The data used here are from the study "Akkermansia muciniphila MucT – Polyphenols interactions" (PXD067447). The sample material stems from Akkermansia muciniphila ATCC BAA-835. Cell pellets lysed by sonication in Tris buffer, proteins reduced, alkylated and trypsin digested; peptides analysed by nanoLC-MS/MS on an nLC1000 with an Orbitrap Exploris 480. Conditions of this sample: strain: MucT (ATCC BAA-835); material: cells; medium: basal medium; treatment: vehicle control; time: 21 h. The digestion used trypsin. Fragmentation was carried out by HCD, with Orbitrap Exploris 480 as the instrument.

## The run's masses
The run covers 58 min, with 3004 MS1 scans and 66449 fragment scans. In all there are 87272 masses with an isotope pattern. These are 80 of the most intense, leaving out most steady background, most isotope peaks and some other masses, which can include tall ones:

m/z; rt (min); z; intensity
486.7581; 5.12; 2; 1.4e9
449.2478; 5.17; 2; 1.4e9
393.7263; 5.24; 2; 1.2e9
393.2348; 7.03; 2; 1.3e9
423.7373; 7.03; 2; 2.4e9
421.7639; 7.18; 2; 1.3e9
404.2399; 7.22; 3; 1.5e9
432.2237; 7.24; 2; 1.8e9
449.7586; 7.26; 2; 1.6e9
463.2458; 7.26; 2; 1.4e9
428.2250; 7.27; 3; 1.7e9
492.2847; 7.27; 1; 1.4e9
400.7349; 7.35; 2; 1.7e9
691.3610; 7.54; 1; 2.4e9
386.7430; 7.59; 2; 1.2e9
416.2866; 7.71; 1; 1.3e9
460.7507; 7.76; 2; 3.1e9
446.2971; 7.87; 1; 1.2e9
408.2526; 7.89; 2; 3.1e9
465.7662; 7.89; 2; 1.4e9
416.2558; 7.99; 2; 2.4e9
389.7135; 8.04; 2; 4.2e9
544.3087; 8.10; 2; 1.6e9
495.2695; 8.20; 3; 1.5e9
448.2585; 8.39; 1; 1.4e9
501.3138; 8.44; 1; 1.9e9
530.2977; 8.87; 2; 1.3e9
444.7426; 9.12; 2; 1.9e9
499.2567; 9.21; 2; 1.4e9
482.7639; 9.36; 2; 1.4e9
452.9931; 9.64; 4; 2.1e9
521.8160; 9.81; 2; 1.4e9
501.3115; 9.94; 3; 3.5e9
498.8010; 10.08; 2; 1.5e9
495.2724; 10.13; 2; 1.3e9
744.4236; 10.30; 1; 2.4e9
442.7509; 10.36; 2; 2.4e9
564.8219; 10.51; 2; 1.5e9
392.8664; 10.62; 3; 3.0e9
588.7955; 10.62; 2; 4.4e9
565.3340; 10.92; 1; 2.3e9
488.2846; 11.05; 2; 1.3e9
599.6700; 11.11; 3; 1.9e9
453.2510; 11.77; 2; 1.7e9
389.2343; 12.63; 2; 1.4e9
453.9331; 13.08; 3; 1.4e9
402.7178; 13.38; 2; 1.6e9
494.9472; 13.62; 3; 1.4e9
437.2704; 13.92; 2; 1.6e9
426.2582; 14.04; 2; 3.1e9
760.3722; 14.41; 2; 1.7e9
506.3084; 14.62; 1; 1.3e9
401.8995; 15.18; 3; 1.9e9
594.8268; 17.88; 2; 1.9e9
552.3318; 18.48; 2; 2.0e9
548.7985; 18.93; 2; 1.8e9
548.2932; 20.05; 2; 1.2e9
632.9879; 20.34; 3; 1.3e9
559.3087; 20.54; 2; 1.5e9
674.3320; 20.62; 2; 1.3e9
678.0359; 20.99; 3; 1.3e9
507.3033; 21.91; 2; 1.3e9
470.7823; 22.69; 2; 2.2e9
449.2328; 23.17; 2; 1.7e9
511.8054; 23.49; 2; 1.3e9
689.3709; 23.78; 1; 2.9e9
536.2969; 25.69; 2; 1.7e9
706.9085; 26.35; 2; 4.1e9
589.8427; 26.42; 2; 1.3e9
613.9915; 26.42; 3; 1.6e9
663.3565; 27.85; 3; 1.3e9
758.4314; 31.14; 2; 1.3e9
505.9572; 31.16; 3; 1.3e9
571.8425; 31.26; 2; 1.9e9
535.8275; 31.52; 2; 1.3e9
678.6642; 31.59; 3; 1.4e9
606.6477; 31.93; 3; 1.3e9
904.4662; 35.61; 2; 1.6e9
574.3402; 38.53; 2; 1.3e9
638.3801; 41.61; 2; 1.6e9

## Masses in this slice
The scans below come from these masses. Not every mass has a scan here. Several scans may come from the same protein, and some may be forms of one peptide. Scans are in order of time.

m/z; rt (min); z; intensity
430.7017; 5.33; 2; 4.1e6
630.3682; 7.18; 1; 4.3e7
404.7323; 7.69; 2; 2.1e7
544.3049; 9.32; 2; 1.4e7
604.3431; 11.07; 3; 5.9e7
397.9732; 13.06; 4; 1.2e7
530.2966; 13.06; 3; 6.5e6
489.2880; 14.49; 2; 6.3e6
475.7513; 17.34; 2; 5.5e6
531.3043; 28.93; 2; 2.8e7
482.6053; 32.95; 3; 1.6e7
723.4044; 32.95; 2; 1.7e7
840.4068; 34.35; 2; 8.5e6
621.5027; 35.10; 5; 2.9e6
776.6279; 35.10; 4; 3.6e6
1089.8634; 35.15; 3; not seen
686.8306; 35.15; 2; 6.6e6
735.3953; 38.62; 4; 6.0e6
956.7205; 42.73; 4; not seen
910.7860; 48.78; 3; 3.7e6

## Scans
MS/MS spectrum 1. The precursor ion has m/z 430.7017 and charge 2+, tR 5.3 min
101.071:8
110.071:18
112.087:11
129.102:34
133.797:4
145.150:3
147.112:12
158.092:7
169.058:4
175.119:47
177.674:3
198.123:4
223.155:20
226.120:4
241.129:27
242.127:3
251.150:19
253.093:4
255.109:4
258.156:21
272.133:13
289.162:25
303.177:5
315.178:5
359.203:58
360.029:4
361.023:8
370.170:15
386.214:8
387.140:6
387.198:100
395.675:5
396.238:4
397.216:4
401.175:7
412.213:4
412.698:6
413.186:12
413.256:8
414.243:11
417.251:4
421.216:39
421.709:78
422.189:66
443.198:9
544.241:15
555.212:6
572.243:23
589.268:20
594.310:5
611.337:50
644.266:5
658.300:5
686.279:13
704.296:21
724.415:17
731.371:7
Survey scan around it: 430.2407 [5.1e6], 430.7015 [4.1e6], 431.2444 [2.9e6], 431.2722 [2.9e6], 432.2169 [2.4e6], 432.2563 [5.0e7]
First choice: RDGNENR 99%
Source protein: Tetratricopeptide TPR_2 repeat protein (Amuc_0025, B2UL83)
Explained peaks: y1 (175.119); y2 (289.162); y5 (589.268); y6 (704.296); b2 (272.133); b4 (443.198); b5 (572.243); b6 (686.279); y1-NH3 (158.092); y3-NH3 (401.175); b2-NH3 (255.109); b5-NH3 (555.212); p-NH3^2 (422.189); R-NH3 immonium (112.087)

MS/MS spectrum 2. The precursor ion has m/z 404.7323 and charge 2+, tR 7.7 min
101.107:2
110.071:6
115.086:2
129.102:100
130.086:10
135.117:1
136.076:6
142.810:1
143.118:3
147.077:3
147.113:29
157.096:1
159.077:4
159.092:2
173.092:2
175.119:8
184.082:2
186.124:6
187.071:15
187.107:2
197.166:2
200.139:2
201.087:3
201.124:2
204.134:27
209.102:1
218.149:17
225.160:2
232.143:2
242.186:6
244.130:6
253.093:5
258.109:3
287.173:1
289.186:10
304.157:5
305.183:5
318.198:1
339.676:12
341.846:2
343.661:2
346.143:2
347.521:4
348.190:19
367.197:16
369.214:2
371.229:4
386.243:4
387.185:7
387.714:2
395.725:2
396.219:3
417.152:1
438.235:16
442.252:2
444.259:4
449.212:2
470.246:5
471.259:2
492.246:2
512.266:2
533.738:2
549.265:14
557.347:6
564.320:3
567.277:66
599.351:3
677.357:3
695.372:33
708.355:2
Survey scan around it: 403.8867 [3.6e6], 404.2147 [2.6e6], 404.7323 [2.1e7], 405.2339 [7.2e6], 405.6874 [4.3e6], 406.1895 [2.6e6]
First choice: LKEAYGK 99%
Source protein: Tetratricopeptide TPR_2 repeat protein (Amuc_0025, B2UL83)
Explained peaks: y1 (147.113); y2 (204.134); y3 (367.197); y4 (438.235); y5 (567.277); y6 (695.372); y6^2 (348.190); b2 (242.186); b3 (371.229); y1-H2O (129.102); y1-NH3 (130.086); y2-H2O (186.124); y2-NH3 (187.107); y5-H2O (549.265); y6-H2O (677.357); y6-NH3^2 (339.676); b2-NH3 (225.160); p-H2O^2 (395.725); p-NH3^2 (396.219); internal-EA-CO (173.092); internal-EA (201.087); internal-KEAY (492.246); K immonium (101.107); Y immonium (136.076)

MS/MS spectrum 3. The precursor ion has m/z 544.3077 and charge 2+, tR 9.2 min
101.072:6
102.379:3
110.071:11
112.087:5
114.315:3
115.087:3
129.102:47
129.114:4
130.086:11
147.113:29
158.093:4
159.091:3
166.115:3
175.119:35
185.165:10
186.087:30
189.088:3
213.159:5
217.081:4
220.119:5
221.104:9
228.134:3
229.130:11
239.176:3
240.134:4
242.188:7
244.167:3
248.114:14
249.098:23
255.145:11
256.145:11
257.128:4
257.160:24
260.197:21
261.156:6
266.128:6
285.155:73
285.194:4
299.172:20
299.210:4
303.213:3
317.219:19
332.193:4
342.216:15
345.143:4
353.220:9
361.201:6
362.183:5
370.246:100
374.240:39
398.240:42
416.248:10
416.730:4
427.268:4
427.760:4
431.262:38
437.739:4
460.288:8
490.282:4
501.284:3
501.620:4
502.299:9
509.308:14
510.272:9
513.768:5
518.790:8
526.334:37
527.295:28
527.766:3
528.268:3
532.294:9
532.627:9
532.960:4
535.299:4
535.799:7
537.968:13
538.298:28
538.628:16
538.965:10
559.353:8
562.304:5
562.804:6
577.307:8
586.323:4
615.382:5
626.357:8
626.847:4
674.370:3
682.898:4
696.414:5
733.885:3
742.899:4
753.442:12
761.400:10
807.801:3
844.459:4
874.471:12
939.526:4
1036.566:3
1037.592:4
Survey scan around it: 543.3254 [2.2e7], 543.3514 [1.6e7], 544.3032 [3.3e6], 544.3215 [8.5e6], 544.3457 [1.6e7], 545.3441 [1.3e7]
First choice: SEQKLLQNK 50% / anything else 50%
Source protein: Tetratricopeptide TPR_2 repeat protein (Amuc_0025, B2UL83), if the peptide is right
Explained peaks: y1 (147.113); y2 (261.156); y4 (502.299); y5 (615.382); b2 (217.081); b3 (345.143); b5 (586.323); y1-H2O (129.102); y1-NH3 (130.086); y7-NH3^2 (427.760); b5-NH3^2 (285.155); a2 (189.088); p-H2O^2 (535.299); p-NH3^2 (535.799); Q immonium (101.072)

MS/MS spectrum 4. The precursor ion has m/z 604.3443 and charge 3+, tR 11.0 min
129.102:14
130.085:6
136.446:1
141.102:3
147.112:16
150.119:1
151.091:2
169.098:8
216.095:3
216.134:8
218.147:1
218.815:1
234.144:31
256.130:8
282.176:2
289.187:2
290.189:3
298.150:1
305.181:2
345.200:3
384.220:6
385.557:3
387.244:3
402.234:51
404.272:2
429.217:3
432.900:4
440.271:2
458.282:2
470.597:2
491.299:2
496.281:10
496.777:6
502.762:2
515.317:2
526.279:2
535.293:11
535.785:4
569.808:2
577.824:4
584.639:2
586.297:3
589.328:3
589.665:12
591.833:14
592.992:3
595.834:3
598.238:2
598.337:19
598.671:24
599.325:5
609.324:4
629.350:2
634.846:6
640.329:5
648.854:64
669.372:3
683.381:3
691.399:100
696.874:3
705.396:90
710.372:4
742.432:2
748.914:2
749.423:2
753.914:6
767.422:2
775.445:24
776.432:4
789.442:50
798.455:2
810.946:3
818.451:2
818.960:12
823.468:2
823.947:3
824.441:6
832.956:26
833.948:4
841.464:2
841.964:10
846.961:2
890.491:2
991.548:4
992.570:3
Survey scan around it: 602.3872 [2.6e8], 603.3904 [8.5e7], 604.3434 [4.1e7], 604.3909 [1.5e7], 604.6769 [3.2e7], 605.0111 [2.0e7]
First choice: no confident match

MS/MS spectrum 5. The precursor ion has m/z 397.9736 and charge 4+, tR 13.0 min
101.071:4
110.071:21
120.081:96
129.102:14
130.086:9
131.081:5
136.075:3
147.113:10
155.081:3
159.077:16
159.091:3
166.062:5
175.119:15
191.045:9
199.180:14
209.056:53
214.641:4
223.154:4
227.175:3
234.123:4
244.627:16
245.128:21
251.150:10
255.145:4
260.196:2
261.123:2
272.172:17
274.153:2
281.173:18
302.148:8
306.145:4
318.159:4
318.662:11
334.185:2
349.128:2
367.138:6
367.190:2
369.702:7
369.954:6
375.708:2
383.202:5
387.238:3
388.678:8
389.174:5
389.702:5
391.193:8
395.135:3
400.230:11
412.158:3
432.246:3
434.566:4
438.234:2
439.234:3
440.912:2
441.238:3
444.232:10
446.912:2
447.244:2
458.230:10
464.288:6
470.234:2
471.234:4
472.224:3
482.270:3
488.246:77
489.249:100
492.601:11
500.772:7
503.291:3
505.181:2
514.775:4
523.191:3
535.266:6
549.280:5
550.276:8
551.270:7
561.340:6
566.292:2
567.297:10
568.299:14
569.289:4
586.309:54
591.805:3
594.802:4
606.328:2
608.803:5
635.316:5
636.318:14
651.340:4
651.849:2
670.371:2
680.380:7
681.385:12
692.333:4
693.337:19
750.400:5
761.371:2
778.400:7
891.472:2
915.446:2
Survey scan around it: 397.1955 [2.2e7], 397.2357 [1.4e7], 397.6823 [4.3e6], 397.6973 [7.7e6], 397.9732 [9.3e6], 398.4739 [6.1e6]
First choice: LHQENRLHPGFIK 99%
Source protein: Tetratricopeptide TPR_2 repeat protein (Amuc_0025, B2UL83)
Explained peaks: y1 (147.113); y2 (260.196); y4 (464.288); y5 (561.340); y5^2 (281.173); y11^3 (446.912); y12^3 (492.601); y12^4 (369.702); b2 (251.150); b6 (778.400); b6^2 (389.702); b7 (891.472); b8^2 (514.775); b10^2 (591.805); y1-H2O (129.102); y1-NH3 (130.086); b6-NH3 (761.371); a2 (223.154); a6 (750.400); internal-PGF (302.148); Q immonium (101.071); H immonium (110.071); F immonium (120.081); y12^4+i (369.954); y11^3+i (447.244)
Further peaks fit a co-eluting peptide: TGFPTDR/2 at m/z 397.20, with b2 (159.077); y1 (175.119); b3 (306.145); y3 (391.193); y4 (488.246); y5 (635.316); y6 (692.333)

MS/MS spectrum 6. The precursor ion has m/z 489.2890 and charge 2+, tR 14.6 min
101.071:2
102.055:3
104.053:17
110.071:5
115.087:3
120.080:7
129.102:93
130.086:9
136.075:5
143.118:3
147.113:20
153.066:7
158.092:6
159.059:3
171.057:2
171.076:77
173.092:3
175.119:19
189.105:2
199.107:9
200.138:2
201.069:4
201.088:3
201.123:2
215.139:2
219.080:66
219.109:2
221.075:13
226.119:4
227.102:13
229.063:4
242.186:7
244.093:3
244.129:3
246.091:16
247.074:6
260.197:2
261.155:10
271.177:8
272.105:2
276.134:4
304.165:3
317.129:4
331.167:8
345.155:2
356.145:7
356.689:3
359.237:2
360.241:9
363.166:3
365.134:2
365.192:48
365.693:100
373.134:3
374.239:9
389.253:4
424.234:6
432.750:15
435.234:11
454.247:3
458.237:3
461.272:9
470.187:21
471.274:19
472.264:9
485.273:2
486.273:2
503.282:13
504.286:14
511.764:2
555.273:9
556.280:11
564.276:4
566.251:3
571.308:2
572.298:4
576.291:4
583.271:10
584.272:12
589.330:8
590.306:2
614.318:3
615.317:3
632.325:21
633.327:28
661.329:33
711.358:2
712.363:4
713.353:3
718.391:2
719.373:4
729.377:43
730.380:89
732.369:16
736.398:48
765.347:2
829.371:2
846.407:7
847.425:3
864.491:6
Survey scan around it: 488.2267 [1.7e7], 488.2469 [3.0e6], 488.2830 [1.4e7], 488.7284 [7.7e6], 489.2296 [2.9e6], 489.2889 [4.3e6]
First choice: LKFQSINK 90%
Source protein: Transcriptional regulator, MarR family (Amuc_1316, B2URQ5)
Explained peaks: y1 (147.113); y2 (261.155); y3 (374.239); y4 (461.272); y5 (589.330); y6 (736.398); y7 (864.491); y7^2 (432.750); b2 (242.186); b3 (389.253); y1-H2O (129.102); y1-NH3 (130.086); y2-NH3 (244.129); y5-NH3 (572.298); y6-H2O (718.391); y6-NH3 (719.373); y7-NH3^2 (424.234); Q immonium (101.071); F immonium (120.080)

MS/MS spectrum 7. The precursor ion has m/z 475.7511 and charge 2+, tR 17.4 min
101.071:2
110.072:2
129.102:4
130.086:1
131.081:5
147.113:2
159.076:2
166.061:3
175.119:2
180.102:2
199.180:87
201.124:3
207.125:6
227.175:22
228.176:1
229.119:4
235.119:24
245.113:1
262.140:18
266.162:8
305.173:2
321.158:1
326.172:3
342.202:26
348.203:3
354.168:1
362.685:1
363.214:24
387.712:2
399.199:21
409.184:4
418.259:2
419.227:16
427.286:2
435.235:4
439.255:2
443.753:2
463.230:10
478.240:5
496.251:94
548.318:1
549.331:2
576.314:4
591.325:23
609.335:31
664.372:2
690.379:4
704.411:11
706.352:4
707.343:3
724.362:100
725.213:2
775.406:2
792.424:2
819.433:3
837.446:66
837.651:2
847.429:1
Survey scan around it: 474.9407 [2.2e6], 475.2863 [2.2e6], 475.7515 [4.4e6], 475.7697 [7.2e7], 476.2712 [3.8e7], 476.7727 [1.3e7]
First choice: SAQDAAFIK 65% / anything else 35%
Source protein: Tetratricopeptide TPR_2 repeat protein (Amuc_0025, B2UL83), if the peptide is right
Explained peaks: y1 (147.113); y6 (664.372); y7 (792.424); b2 (159.076); y1-H2O (129.102); y1-NH3 (130.086); y7-H2O^2 (387.712); a2 (131.081); Q immonium (101.071)

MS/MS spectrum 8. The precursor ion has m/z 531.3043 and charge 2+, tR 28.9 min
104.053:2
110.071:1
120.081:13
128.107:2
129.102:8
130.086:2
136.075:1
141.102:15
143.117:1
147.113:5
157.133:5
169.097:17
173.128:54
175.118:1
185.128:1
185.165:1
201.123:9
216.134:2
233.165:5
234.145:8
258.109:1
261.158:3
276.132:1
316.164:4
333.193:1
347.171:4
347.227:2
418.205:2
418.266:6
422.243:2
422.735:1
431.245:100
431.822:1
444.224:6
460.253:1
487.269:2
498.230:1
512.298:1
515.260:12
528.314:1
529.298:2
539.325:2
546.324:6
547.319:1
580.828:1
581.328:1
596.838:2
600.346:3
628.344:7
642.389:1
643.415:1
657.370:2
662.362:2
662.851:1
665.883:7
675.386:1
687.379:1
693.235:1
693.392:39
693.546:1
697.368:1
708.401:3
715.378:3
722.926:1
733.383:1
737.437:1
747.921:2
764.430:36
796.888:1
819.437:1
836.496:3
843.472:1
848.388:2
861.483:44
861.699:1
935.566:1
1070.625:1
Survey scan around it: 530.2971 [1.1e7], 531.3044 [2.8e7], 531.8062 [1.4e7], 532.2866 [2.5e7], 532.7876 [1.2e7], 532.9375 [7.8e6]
First choice: SIPAFQALSK 99%
Source protein: Tetratricopeptide TPR_2 repeat protein (Amuc_0025, B2UL83)
Explained peaks: y1 (147.113); y2 (234.145); y3 (347.227); y4 (418.266); y5 (546.324); y6 (693.392); y7 (764.430); y8 (861.483); y8^2 (431.245); b2 (201.123); b7 (715.378); y1-H2O (129.102); y1-NH3 (130.086); y2-H2O (216.134); y5-H2O (528.314); y5-NH3 (529.298); y6-H2O (675.386); y8-H2O (843.472); y8-H2O^2 (422.243); y8-NH3^2 (422.735); b7-H2O (697.368); a2 (173.128); a7 (687.379); internal-PA-CO (141.102); internal-AL-CO (157.133); internal-PA (169.097); internal-AL (185.128); internal-FQ (276.132); internal-PAF (316.164); internal-AFQ (347.171); internal-AFQA (418.205); internal-PAFQ (444.224); internal-FQAL (460.253); internal-PAFQA (515.260); internal-PAFQAL (628.344); F immonium (120.081)

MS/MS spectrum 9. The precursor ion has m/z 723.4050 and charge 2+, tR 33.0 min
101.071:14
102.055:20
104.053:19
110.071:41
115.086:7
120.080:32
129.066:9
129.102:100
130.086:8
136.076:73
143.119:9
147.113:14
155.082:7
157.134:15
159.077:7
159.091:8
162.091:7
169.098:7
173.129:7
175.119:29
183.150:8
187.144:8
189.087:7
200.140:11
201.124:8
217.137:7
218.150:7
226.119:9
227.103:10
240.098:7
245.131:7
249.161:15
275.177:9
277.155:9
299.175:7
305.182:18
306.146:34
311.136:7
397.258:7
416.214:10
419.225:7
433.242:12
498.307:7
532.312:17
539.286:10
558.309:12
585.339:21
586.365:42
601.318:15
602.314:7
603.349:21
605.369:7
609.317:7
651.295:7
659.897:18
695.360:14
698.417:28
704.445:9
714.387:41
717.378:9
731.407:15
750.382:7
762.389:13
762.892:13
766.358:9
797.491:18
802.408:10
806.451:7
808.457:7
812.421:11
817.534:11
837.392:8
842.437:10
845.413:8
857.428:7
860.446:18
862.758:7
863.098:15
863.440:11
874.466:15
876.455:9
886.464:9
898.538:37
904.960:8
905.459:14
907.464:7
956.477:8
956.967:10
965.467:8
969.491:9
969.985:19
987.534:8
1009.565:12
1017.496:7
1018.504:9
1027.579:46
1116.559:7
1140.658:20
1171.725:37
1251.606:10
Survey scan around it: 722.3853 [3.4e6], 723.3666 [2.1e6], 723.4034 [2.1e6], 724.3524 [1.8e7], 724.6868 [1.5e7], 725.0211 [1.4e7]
First choice: AAYLETVLSTHLK 99%
Source protein: Tetratricopeptide TPR_2 repeat protein (Amuc_0025, B2UL83)
Explained peaks: y1 (147.113); y3 (397.258); y4 (498.307); y5 (585.339); y6 (698.417); y7 (797.491); y8 (898.538); y9 (1027.579); y10 (1140.658); b3 (306.146); b4 (419.225); y1-H2O (129.102); y1-NH3 (130.086); y9-H2O (1009.565); a2 (115.086); p-H2O^2 (714.387); E immonium (102.055); H immonium (110.071); Y immonium (136.076)

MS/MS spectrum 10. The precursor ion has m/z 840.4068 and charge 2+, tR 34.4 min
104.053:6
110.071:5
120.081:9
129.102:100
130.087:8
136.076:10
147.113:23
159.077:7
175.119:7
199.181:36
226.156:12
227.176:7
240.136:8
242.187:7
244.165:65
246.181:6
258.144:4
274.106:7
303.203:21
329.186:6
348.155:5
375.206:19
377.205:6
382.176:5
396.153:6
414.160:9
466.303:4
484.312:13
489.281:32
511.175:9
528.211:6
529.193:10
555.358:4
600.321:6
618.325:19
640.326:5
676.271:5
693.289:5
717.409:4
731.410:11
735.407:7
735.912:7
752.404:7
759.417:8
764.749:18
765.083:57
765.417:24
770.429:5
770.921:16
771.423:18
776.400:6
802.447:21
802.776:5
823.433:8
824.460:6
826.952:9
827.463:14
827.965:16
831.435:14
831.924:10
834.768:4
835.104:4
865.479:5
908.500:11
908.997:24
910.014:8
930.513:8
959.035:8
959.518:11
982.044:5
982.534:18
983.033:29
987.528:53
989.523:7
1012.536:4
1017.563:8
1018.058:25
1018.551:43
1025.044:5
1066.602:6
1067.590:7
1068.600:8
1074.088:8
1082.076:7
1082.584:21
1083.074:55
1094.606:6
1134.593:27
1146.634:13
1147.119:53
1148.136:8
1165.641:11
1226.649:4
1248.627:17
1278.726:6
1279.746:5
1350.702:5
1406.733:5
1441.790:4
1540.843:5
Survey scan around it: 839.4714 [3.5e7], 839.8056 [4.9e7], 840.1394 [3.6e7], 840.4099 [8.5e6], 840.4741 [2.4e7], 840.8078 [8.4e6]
First choice: TGDGTNFGQALEWGVK 99%
Source protein: Tetratricopeptide TPR_2 repeat protein (Amuc_0025, B2UL83)
Explained peaks: y1 (147.113); y2 (246.181); y3 (303.203); y4 (489.281); y5 (618.325); y6 (731.410); y7 (802.447); y8 (930.513); y9 (987.528); y10 (1134.593); y11 (1248.627); b2 (159.077); b3 (274.106); b7 (693.289); y1-H2O (129.102); y1-NH3 (130.087); y5-H2O (600.321); b5-H2O (414.160); b6-H2O (528.211); b6-NH3 (529.193); F immonium (120.081)

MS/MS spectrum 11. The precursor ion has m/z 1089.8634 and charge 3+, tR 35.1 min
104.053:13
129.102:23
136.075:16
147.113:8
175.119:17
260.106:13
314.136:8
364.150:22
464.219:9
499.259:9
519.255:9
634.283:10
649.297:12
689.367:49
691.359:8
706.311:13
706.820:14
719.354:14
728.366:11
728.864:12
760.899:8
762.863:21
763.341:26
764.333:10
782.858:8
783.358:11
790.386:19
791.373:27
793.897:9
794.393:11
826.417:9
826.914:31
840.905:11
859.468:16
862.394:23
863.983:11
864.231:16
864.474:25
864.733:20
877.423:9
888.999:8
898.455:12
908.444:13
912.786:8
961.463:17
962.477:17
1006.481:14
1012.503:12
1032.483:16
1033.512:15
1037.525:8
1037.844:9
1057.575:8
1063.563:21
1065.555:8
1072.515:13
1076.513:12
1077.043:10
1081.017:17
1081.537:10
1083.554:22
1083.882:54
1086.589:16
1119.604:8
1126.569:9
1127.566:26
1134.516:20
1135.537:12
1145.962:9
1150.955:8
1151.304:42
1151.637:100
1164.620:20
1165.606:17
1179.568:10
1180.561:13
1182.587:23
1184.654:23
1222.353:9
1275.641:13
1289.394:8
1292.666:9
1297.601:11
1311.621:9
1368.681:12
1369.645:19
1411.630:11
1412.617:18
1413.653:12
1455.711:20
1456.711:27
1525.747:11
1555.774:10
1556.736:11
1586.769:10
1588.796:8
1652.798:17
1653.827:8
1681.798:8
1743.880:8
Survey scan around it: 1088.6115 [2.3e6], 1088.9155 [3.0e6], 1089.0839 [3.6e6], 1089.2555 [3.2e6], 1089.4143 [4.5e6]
First choice: RAAAEGYASEQYNLGVMYQTGFGLPKDMAK picked at isotope +1 90%
Explained peaks: y1 (147.113); y4 (464.219); y6 (689.367); y8 (859.468); y10 (1063.563); y11 (1164.620); y12 (1292.666); y13 (1455.711); y13^2 (728.366); y14 (1586.769); y14^2 (793.897); b5 (499.259); b7 (719.354); b8 (790.386); b9 (877.423); b11 (1134.516); b12 (1297.601); b12^2 (649.297); b13 (1411.630); b13^2 (706.311); b14^2 (762.863); b15^2 (791.373); b16^2 (840.905); y1-H2O (129.102); y12-NH3 (1275.641); b15-NH3^2 (782.858); a7 (691.359); internal-QYNL (519.255); M immonium (104.053); Y immonium (136.075); y13^2+i (728.864); b15-NH3^2+i (783.358); y14^2+i (794.393); y13+i (1456.711)

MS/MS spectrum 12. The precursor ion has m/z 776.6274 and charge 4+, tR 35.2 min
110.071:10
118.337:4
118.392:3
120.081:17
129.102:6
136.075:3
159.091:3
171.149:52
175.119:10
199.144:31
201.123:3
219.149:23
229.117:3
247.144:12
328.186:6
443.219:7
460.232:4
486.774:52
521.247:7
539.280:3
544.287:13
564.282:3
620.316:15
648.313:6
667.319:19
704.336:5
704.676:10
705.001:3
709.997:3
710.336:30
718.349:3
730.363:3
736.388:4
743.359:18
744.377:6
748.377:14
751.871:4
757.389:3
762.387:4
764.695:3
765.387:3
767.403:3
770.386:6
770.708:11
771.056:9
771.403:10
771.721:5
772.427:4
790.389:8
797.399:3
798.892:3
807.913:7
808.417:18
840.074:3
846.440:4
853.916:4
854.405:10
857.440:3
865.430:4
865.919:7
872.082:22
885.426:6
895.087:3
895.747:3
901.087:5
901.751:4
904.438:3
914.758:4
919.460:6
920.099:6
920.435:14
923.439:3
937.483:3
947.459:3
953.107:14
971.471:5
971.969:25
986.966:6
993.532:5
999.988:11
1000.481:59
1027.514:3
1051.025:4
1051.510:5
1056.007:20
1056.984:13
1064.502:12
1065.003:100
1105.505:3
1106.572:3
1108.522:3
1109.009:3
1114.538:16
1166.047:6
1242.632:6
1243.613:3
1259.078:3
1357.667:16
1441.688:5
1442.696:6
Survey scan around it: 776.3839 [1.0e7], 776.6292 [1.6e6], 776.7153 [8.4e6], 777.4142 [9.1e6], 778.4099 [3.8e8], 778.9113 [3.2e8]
First choice: FVVGSPWDDKSYEWSNEHVNLPWRR 90%
Source protein: Tetratricopeptide TPR_2 repeat protein (Amuc_0025, B2UL83)
Explained peaks: y1 (175.119); y12^2 (797.399); y15^2 (986.966); y16^2 (1051.025); y17^2 (1108.522); y18^2 (1166.047); y19^2 (1259.078); y20^3 (872.082); y21^3 (901.087); y22^3 (920.099); y23^3 (953.107); b2 (247.144); b10-NH3 (1114.538); a2 (219.149); H immonium (110.071); F immonium (120.081); Y immonium (136.075); W immonium (159.091); y22^3+i (920.435)
Further peaks fit a co-eluting peptide: VVEGPDDIRSMLEHQVCGSVR/3 at m/z 776.05, with b2 (199.144); b3 (328.186); y5 (521.247); y6 (620.316); y7 (748.377); b13 (1441.688)

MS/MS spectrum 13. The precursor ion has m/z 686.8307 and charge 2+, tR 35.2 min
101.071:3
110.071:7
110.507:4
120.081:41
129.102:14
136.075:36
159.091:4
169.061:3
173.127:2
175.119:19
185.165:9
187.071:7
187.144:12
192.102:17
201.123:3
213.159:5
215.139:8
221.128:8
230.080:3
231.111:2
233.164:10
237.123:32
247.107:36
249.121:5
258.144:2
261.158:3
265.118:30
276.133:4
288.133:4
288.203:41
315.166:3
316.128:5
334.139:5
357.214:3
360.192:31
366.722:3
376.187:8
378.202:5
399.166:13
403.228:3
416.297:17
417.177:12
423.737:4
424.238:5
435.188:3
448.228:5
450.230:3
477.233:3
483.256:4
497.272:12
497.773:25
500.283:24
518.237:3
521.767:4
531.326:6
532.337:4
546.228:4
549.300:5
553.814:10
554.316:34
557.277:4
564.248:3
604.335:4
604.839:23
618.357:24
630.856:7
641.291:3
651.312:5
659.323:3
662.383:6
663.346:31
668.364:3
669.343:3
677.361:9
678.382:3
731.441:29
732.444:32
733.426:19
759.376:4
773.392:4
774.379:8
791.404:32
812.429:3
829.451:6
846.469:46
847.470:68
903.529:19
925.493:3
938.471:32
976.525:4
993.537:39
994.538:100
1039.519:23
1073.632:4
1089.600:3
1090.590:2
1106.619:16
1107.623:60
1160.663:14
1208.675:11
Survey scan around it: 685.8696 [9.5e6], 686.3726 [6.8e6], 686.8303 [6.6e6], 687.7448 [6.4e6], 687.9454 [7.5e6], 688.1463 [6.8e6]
First choice: EGFTFQYPDIR 99%
Source protein: TIGR01777 family protein (CXU09_11120, A0AAP8NJJ1)
Explained peaks: y1 (175.119); y2 (288.203); y3 (403.228); y4 (500.283); y5 (663.346); y6 (791.404); y7 (938.471); y8 (1039.519); b2 (187.071); b3 (334.139); b4 (435.188); y4-NH3 (483.256); y6-H2O (773.392); y6-NH3 (774.379); b2-H2O (169.061); b3-H2O (316.128); b4-H2O (417.177); b5-H2O (564.248); Q immonium (101.071); F immonium (120.081); Y immonium (136.075)

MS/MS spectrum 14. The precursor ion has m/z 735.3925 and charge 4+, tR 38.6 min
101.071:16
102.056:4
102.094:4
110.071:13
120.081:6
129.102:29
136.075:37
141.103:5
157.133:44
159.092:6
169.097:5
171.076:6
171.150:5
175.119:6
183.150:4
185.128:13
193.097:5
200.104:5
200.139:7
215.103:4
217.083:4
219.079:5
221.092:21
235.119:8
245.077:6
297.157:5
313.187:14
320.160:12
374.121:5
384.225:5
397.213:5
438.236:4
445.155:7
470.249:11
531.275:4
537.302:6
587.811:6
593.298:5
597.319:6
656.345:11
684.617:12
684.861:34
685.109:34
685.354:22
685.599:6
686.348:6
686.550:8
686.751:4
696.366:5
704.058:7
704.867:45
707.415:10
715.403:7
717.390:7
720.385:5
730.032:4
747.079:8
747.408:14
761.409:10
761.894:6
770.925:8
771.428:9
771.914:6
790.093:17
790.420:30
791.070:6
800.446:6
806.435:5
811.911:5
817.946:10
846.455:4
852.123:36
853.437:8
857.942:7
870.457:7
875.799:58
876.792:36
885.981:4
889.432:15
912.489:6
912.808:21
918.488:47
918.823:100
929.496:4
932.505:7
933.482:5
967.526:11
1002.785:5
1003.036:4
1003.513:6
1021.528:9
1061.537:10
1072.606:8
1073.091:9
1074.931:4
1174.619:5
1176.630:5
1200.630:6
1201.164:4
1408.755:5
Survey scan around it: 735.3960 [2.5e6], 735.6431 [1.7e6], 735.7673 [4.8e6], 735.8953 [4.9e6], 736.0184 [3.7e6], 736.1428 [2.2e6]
First choice: AIQAWEEALRQTPLHPFFRTELQR picked at isotope +1 70% / AIQAWEEALRQ(deam)TPLHPFFRTELQR 5% / anything else 25%
Deamidation and a 13C precursor both add about 1 Da.
Source protein: Tetratricopeptide TPR_2 repeat protein (Amuc_0025, B2UL83), if the peptide is right
Explained peaks under the best match: y1 (175.119); y9^2 (597.319); y12^2 (770.925); y17^3 (704.058); y18^3 (747.079); y19^3 (790.093); y20^3 (852.123); y21^3 (875.799); y22^3 (918.488); y23^4 (717.390); b2 (185.128); b3 (313.187); b4 (384.225); y7-NH3 (932.505); y9-NH3 (1176.630); b16-H2O^2 (912.489); a2 (157.133); Q immonium (101.071); E immonium (102.056); H immonium (110.071); F immonium (120.081); W immonium (159.092); y18^3+i (747.408); y12^2+i (771.428); y19^3+i (790.420); y22^3+i (918.823)

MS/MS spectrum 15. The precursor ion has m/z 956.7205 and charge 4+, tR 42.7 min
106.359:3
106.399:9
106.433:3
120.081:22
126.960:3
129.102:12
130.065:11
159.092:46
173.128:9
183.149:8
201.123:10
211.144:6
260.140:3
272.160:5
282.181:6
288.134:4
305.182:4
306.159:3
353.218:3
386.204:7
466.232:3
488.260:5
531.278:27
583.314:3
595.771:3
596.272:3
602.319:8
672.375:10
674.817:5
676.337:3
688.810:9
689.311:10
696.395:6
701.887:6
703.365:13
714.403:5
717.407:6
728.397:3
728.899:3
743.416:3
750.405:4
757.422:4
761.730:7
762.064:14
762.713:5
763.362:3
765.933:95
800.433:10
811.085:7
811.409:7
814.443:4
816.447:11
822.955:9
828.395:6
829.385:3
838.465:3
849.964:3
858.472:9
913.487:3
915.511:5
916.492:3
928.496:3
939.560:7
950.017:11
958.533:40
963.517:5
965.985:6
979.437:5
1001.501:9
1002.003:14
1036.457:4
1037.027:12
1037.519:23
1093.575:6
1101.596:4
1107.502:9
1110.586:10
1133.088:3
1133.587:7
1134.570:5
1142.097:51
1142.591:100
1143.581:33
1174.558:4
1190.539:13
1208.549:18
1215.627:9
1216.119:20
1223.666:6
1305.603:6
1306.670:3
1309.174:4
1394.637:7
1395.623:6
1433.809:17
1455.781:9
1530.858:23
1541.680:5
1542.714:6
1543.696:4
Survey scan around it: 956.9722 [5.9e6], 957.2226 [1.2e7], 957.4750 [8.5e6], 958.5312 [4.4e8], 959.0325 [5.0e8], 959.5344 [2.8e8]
First choice: KMEVSTSTDGATWFPLAATENMPKEWVITAPEGTK 99%
Source protein: Tetratricopeptide TPR_2 repeat protein (Amuc_0025, B2UL83)
Explained peaks: y3 (305.182); y5 (531.278); y6 (602.319); y7 (703.365); y8 (816.447); y9 (915.511); y10 (1101.596); y13 (1455.781); y13^2 (728.397); y17^2 (965.985); y18^2 (1001.501); y19^2 (1037.027); y20^2 (1093.575); y21^2 (1142.097); y21^3 (761.730); y22^2 (1215.627); b2 (260.140); b4 (488.260); b6 (676.337); b7 (763.362); b9 (979.437); b10 (1036.457); b11 (1107.502); b12 (1208.549); b13 (1394.637); b14 (1541.680); y1-H2O (129.102); y21-H2O^2 (1133.088); y21-NH3^2 (1133.587); b12-H2O (1190.539); b12-H2O^2 (595.771); b12-NH3^2 (596.272); b13-H2O^2 (688.810); b13-NH3^2 (689.311); internal-PLA (282.181); internal-PLAA (353.218); internal-PLAATE (583.314); F immonium (120.081); W immonium (159.092); y13^2+i (728.899); y21^3+i (762.064); y18^2+i (1002.003); y21^2+i (1142.591); y22^2+i (1216.119)

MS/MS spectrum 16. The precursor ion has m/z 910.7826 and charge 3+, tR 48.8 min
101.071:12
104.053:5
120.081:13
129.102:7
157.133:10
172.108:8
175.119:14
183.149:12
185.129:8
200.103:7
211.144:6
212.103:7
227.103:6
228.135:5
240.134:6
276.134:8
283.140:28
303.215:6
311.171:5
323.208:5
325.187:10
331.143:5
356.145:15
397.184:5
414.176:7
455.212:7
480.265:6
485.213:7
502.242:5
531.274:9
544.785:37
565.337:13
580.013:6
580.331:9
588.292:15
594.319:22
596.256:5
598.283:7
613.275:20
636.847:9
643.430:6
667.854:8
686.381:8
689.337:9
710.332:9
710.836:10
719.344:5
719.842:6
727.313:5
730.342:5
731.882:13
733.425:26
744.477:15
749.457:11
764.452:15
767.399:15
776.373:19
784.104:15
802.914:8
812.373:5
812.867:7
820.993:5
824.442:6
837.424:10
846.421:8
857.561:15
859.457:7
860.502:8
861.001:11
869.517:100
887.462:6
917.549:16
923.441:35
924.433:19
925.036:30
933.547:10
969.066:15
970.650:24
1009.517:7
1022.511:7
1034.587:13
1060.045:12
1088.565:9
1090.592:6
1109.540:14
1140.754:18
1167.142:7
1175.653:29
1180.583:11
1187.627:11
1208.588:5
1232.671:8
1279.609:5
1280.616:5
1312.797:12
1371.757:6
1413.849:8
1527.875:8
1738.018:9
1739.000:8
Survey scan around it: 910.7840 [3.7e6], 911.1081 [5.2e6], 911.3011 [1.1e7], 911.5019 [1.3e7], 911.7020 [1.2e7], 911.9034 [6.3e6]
First choice: SPDFRNYQSLATGLASVFSTGPMAGR 90%
Source protein: Tetratricopeptide TPR_2 repeat protein (Amuc_0025, B2UL83)
Explained peaks: y1 (175.119); y5 (531.274); y6 (588.292); y7 (689.337); y8 (776.373); y9 (923.441); y10 (1022.511); y11 (1109.540); y12 (1180.583); b10 (1208.588); b11 (1279.609); b13^2 (719.344); b13-H2O^2 (710.332); b13-NH3^2 (710.836); Q immonium (101.071); M immonium (104.053); F immonium (120.081); b13^2+i (719.842); b11+i (1280.616)

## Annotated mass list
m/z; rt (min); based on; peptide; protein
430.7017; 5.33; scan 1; RDGNENR; Tetratricopeptide TPR_2 repeat protein (B2UL83)
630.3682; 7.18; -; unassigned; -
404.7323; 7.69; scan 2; LKEAYGK; Tetratricopeptide TPR_2 repeat protein (B2UL83)
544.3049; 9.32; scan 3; SEQKLLQNK (only a guess); Tetratricopeptide TPR_2 repeat protein (B2UL83), if the peptide is right
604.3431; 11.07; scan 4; unassigned; -
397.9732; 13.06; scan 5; LHQENRLHPGFIK; Tetratricopeptide TPR_2 repeat protein (B2UL83)
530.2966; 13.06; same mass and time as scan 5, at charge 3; LHQENRLHPGFIK; Tetratricopeptide TPR_2 repeat protein (B2UL83)
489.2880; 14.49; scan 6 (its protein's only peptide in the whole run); LKFQSINK; Transcriptional regulator, MarR family (B2URQ5) (rests on one peptide)
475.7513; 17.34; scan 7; SAQDAAFIK (uncertain); Tetratricopeptide TPR_2 repeat protein (B2UL83), if the peptide is right
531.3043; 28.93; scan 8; SIPAFQALSK; Tetratricopeptide TPR_2 repeat protein (B2UL83)
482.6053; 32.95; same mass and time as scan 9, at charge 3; AAYLETVLSTHLK; Tetratricopeptide TPR_2 repeat protein (B2UL83)
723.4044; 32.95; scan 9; AAYLETVLSTHLK; Tetratricopeptide TPR_2 repeat protein (B2UL83)
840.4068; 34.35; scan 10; TGDGTNFGQALEWGVK; Tetratricopeptide TPR_2 repeat protein (B2UL83)
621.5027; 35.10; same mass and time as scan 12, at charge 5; FVVGSPWDDKSYEWSNEHVNLPWRR; Tetratricopeptide TPR_2 repeat protein (B2UL83)
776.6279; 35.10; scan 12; FVVGSPWDDKSYEWSNEHVNLPWRR; Tetratricopeptide TPR_2 repeat protein (B2UL83)
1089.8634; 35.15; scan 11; RAAAEGYASEQYNLGVMYQTGFGLPKDMAK picked at isotope +1; -
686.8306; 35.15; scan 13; EGFTFQYPDIR; TIGR01777 family protein (A0AAP8NJJ1)
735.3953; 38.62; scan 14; AIQAWEEALRQTPLHPFFRTELQR picked at isotope +1 (uncertain); Tetratricopeptide TPR_2 repeat protein (B2UL83), if the peptide is right
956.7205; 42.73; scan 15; KMEVSTSTDGATWFPLAATENMPKEWVITAPEGTK; Tetratricopeptide TPR_2 repeat protein (B2UL83)
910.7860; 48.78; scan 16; SPDFRNYQSLATGLASVFSTGPMAGR; Tetratricopeptide TPR_2 repeat protein (B2UL83)

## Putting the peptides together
- Scans 1, 2, 5, 8, 9, 10, 12, 15 and 16: 9 peptides of Tetratricopeptide TPR_2 repeat protein (Amuc_0025, B2UL83). These scans cover residues 187-212, 232-244, 252-276, 533-561, 598-604, 614-623, 708-714 and 717-751 of its 777 residues. Scans 3, 7 and 14 may belong here too.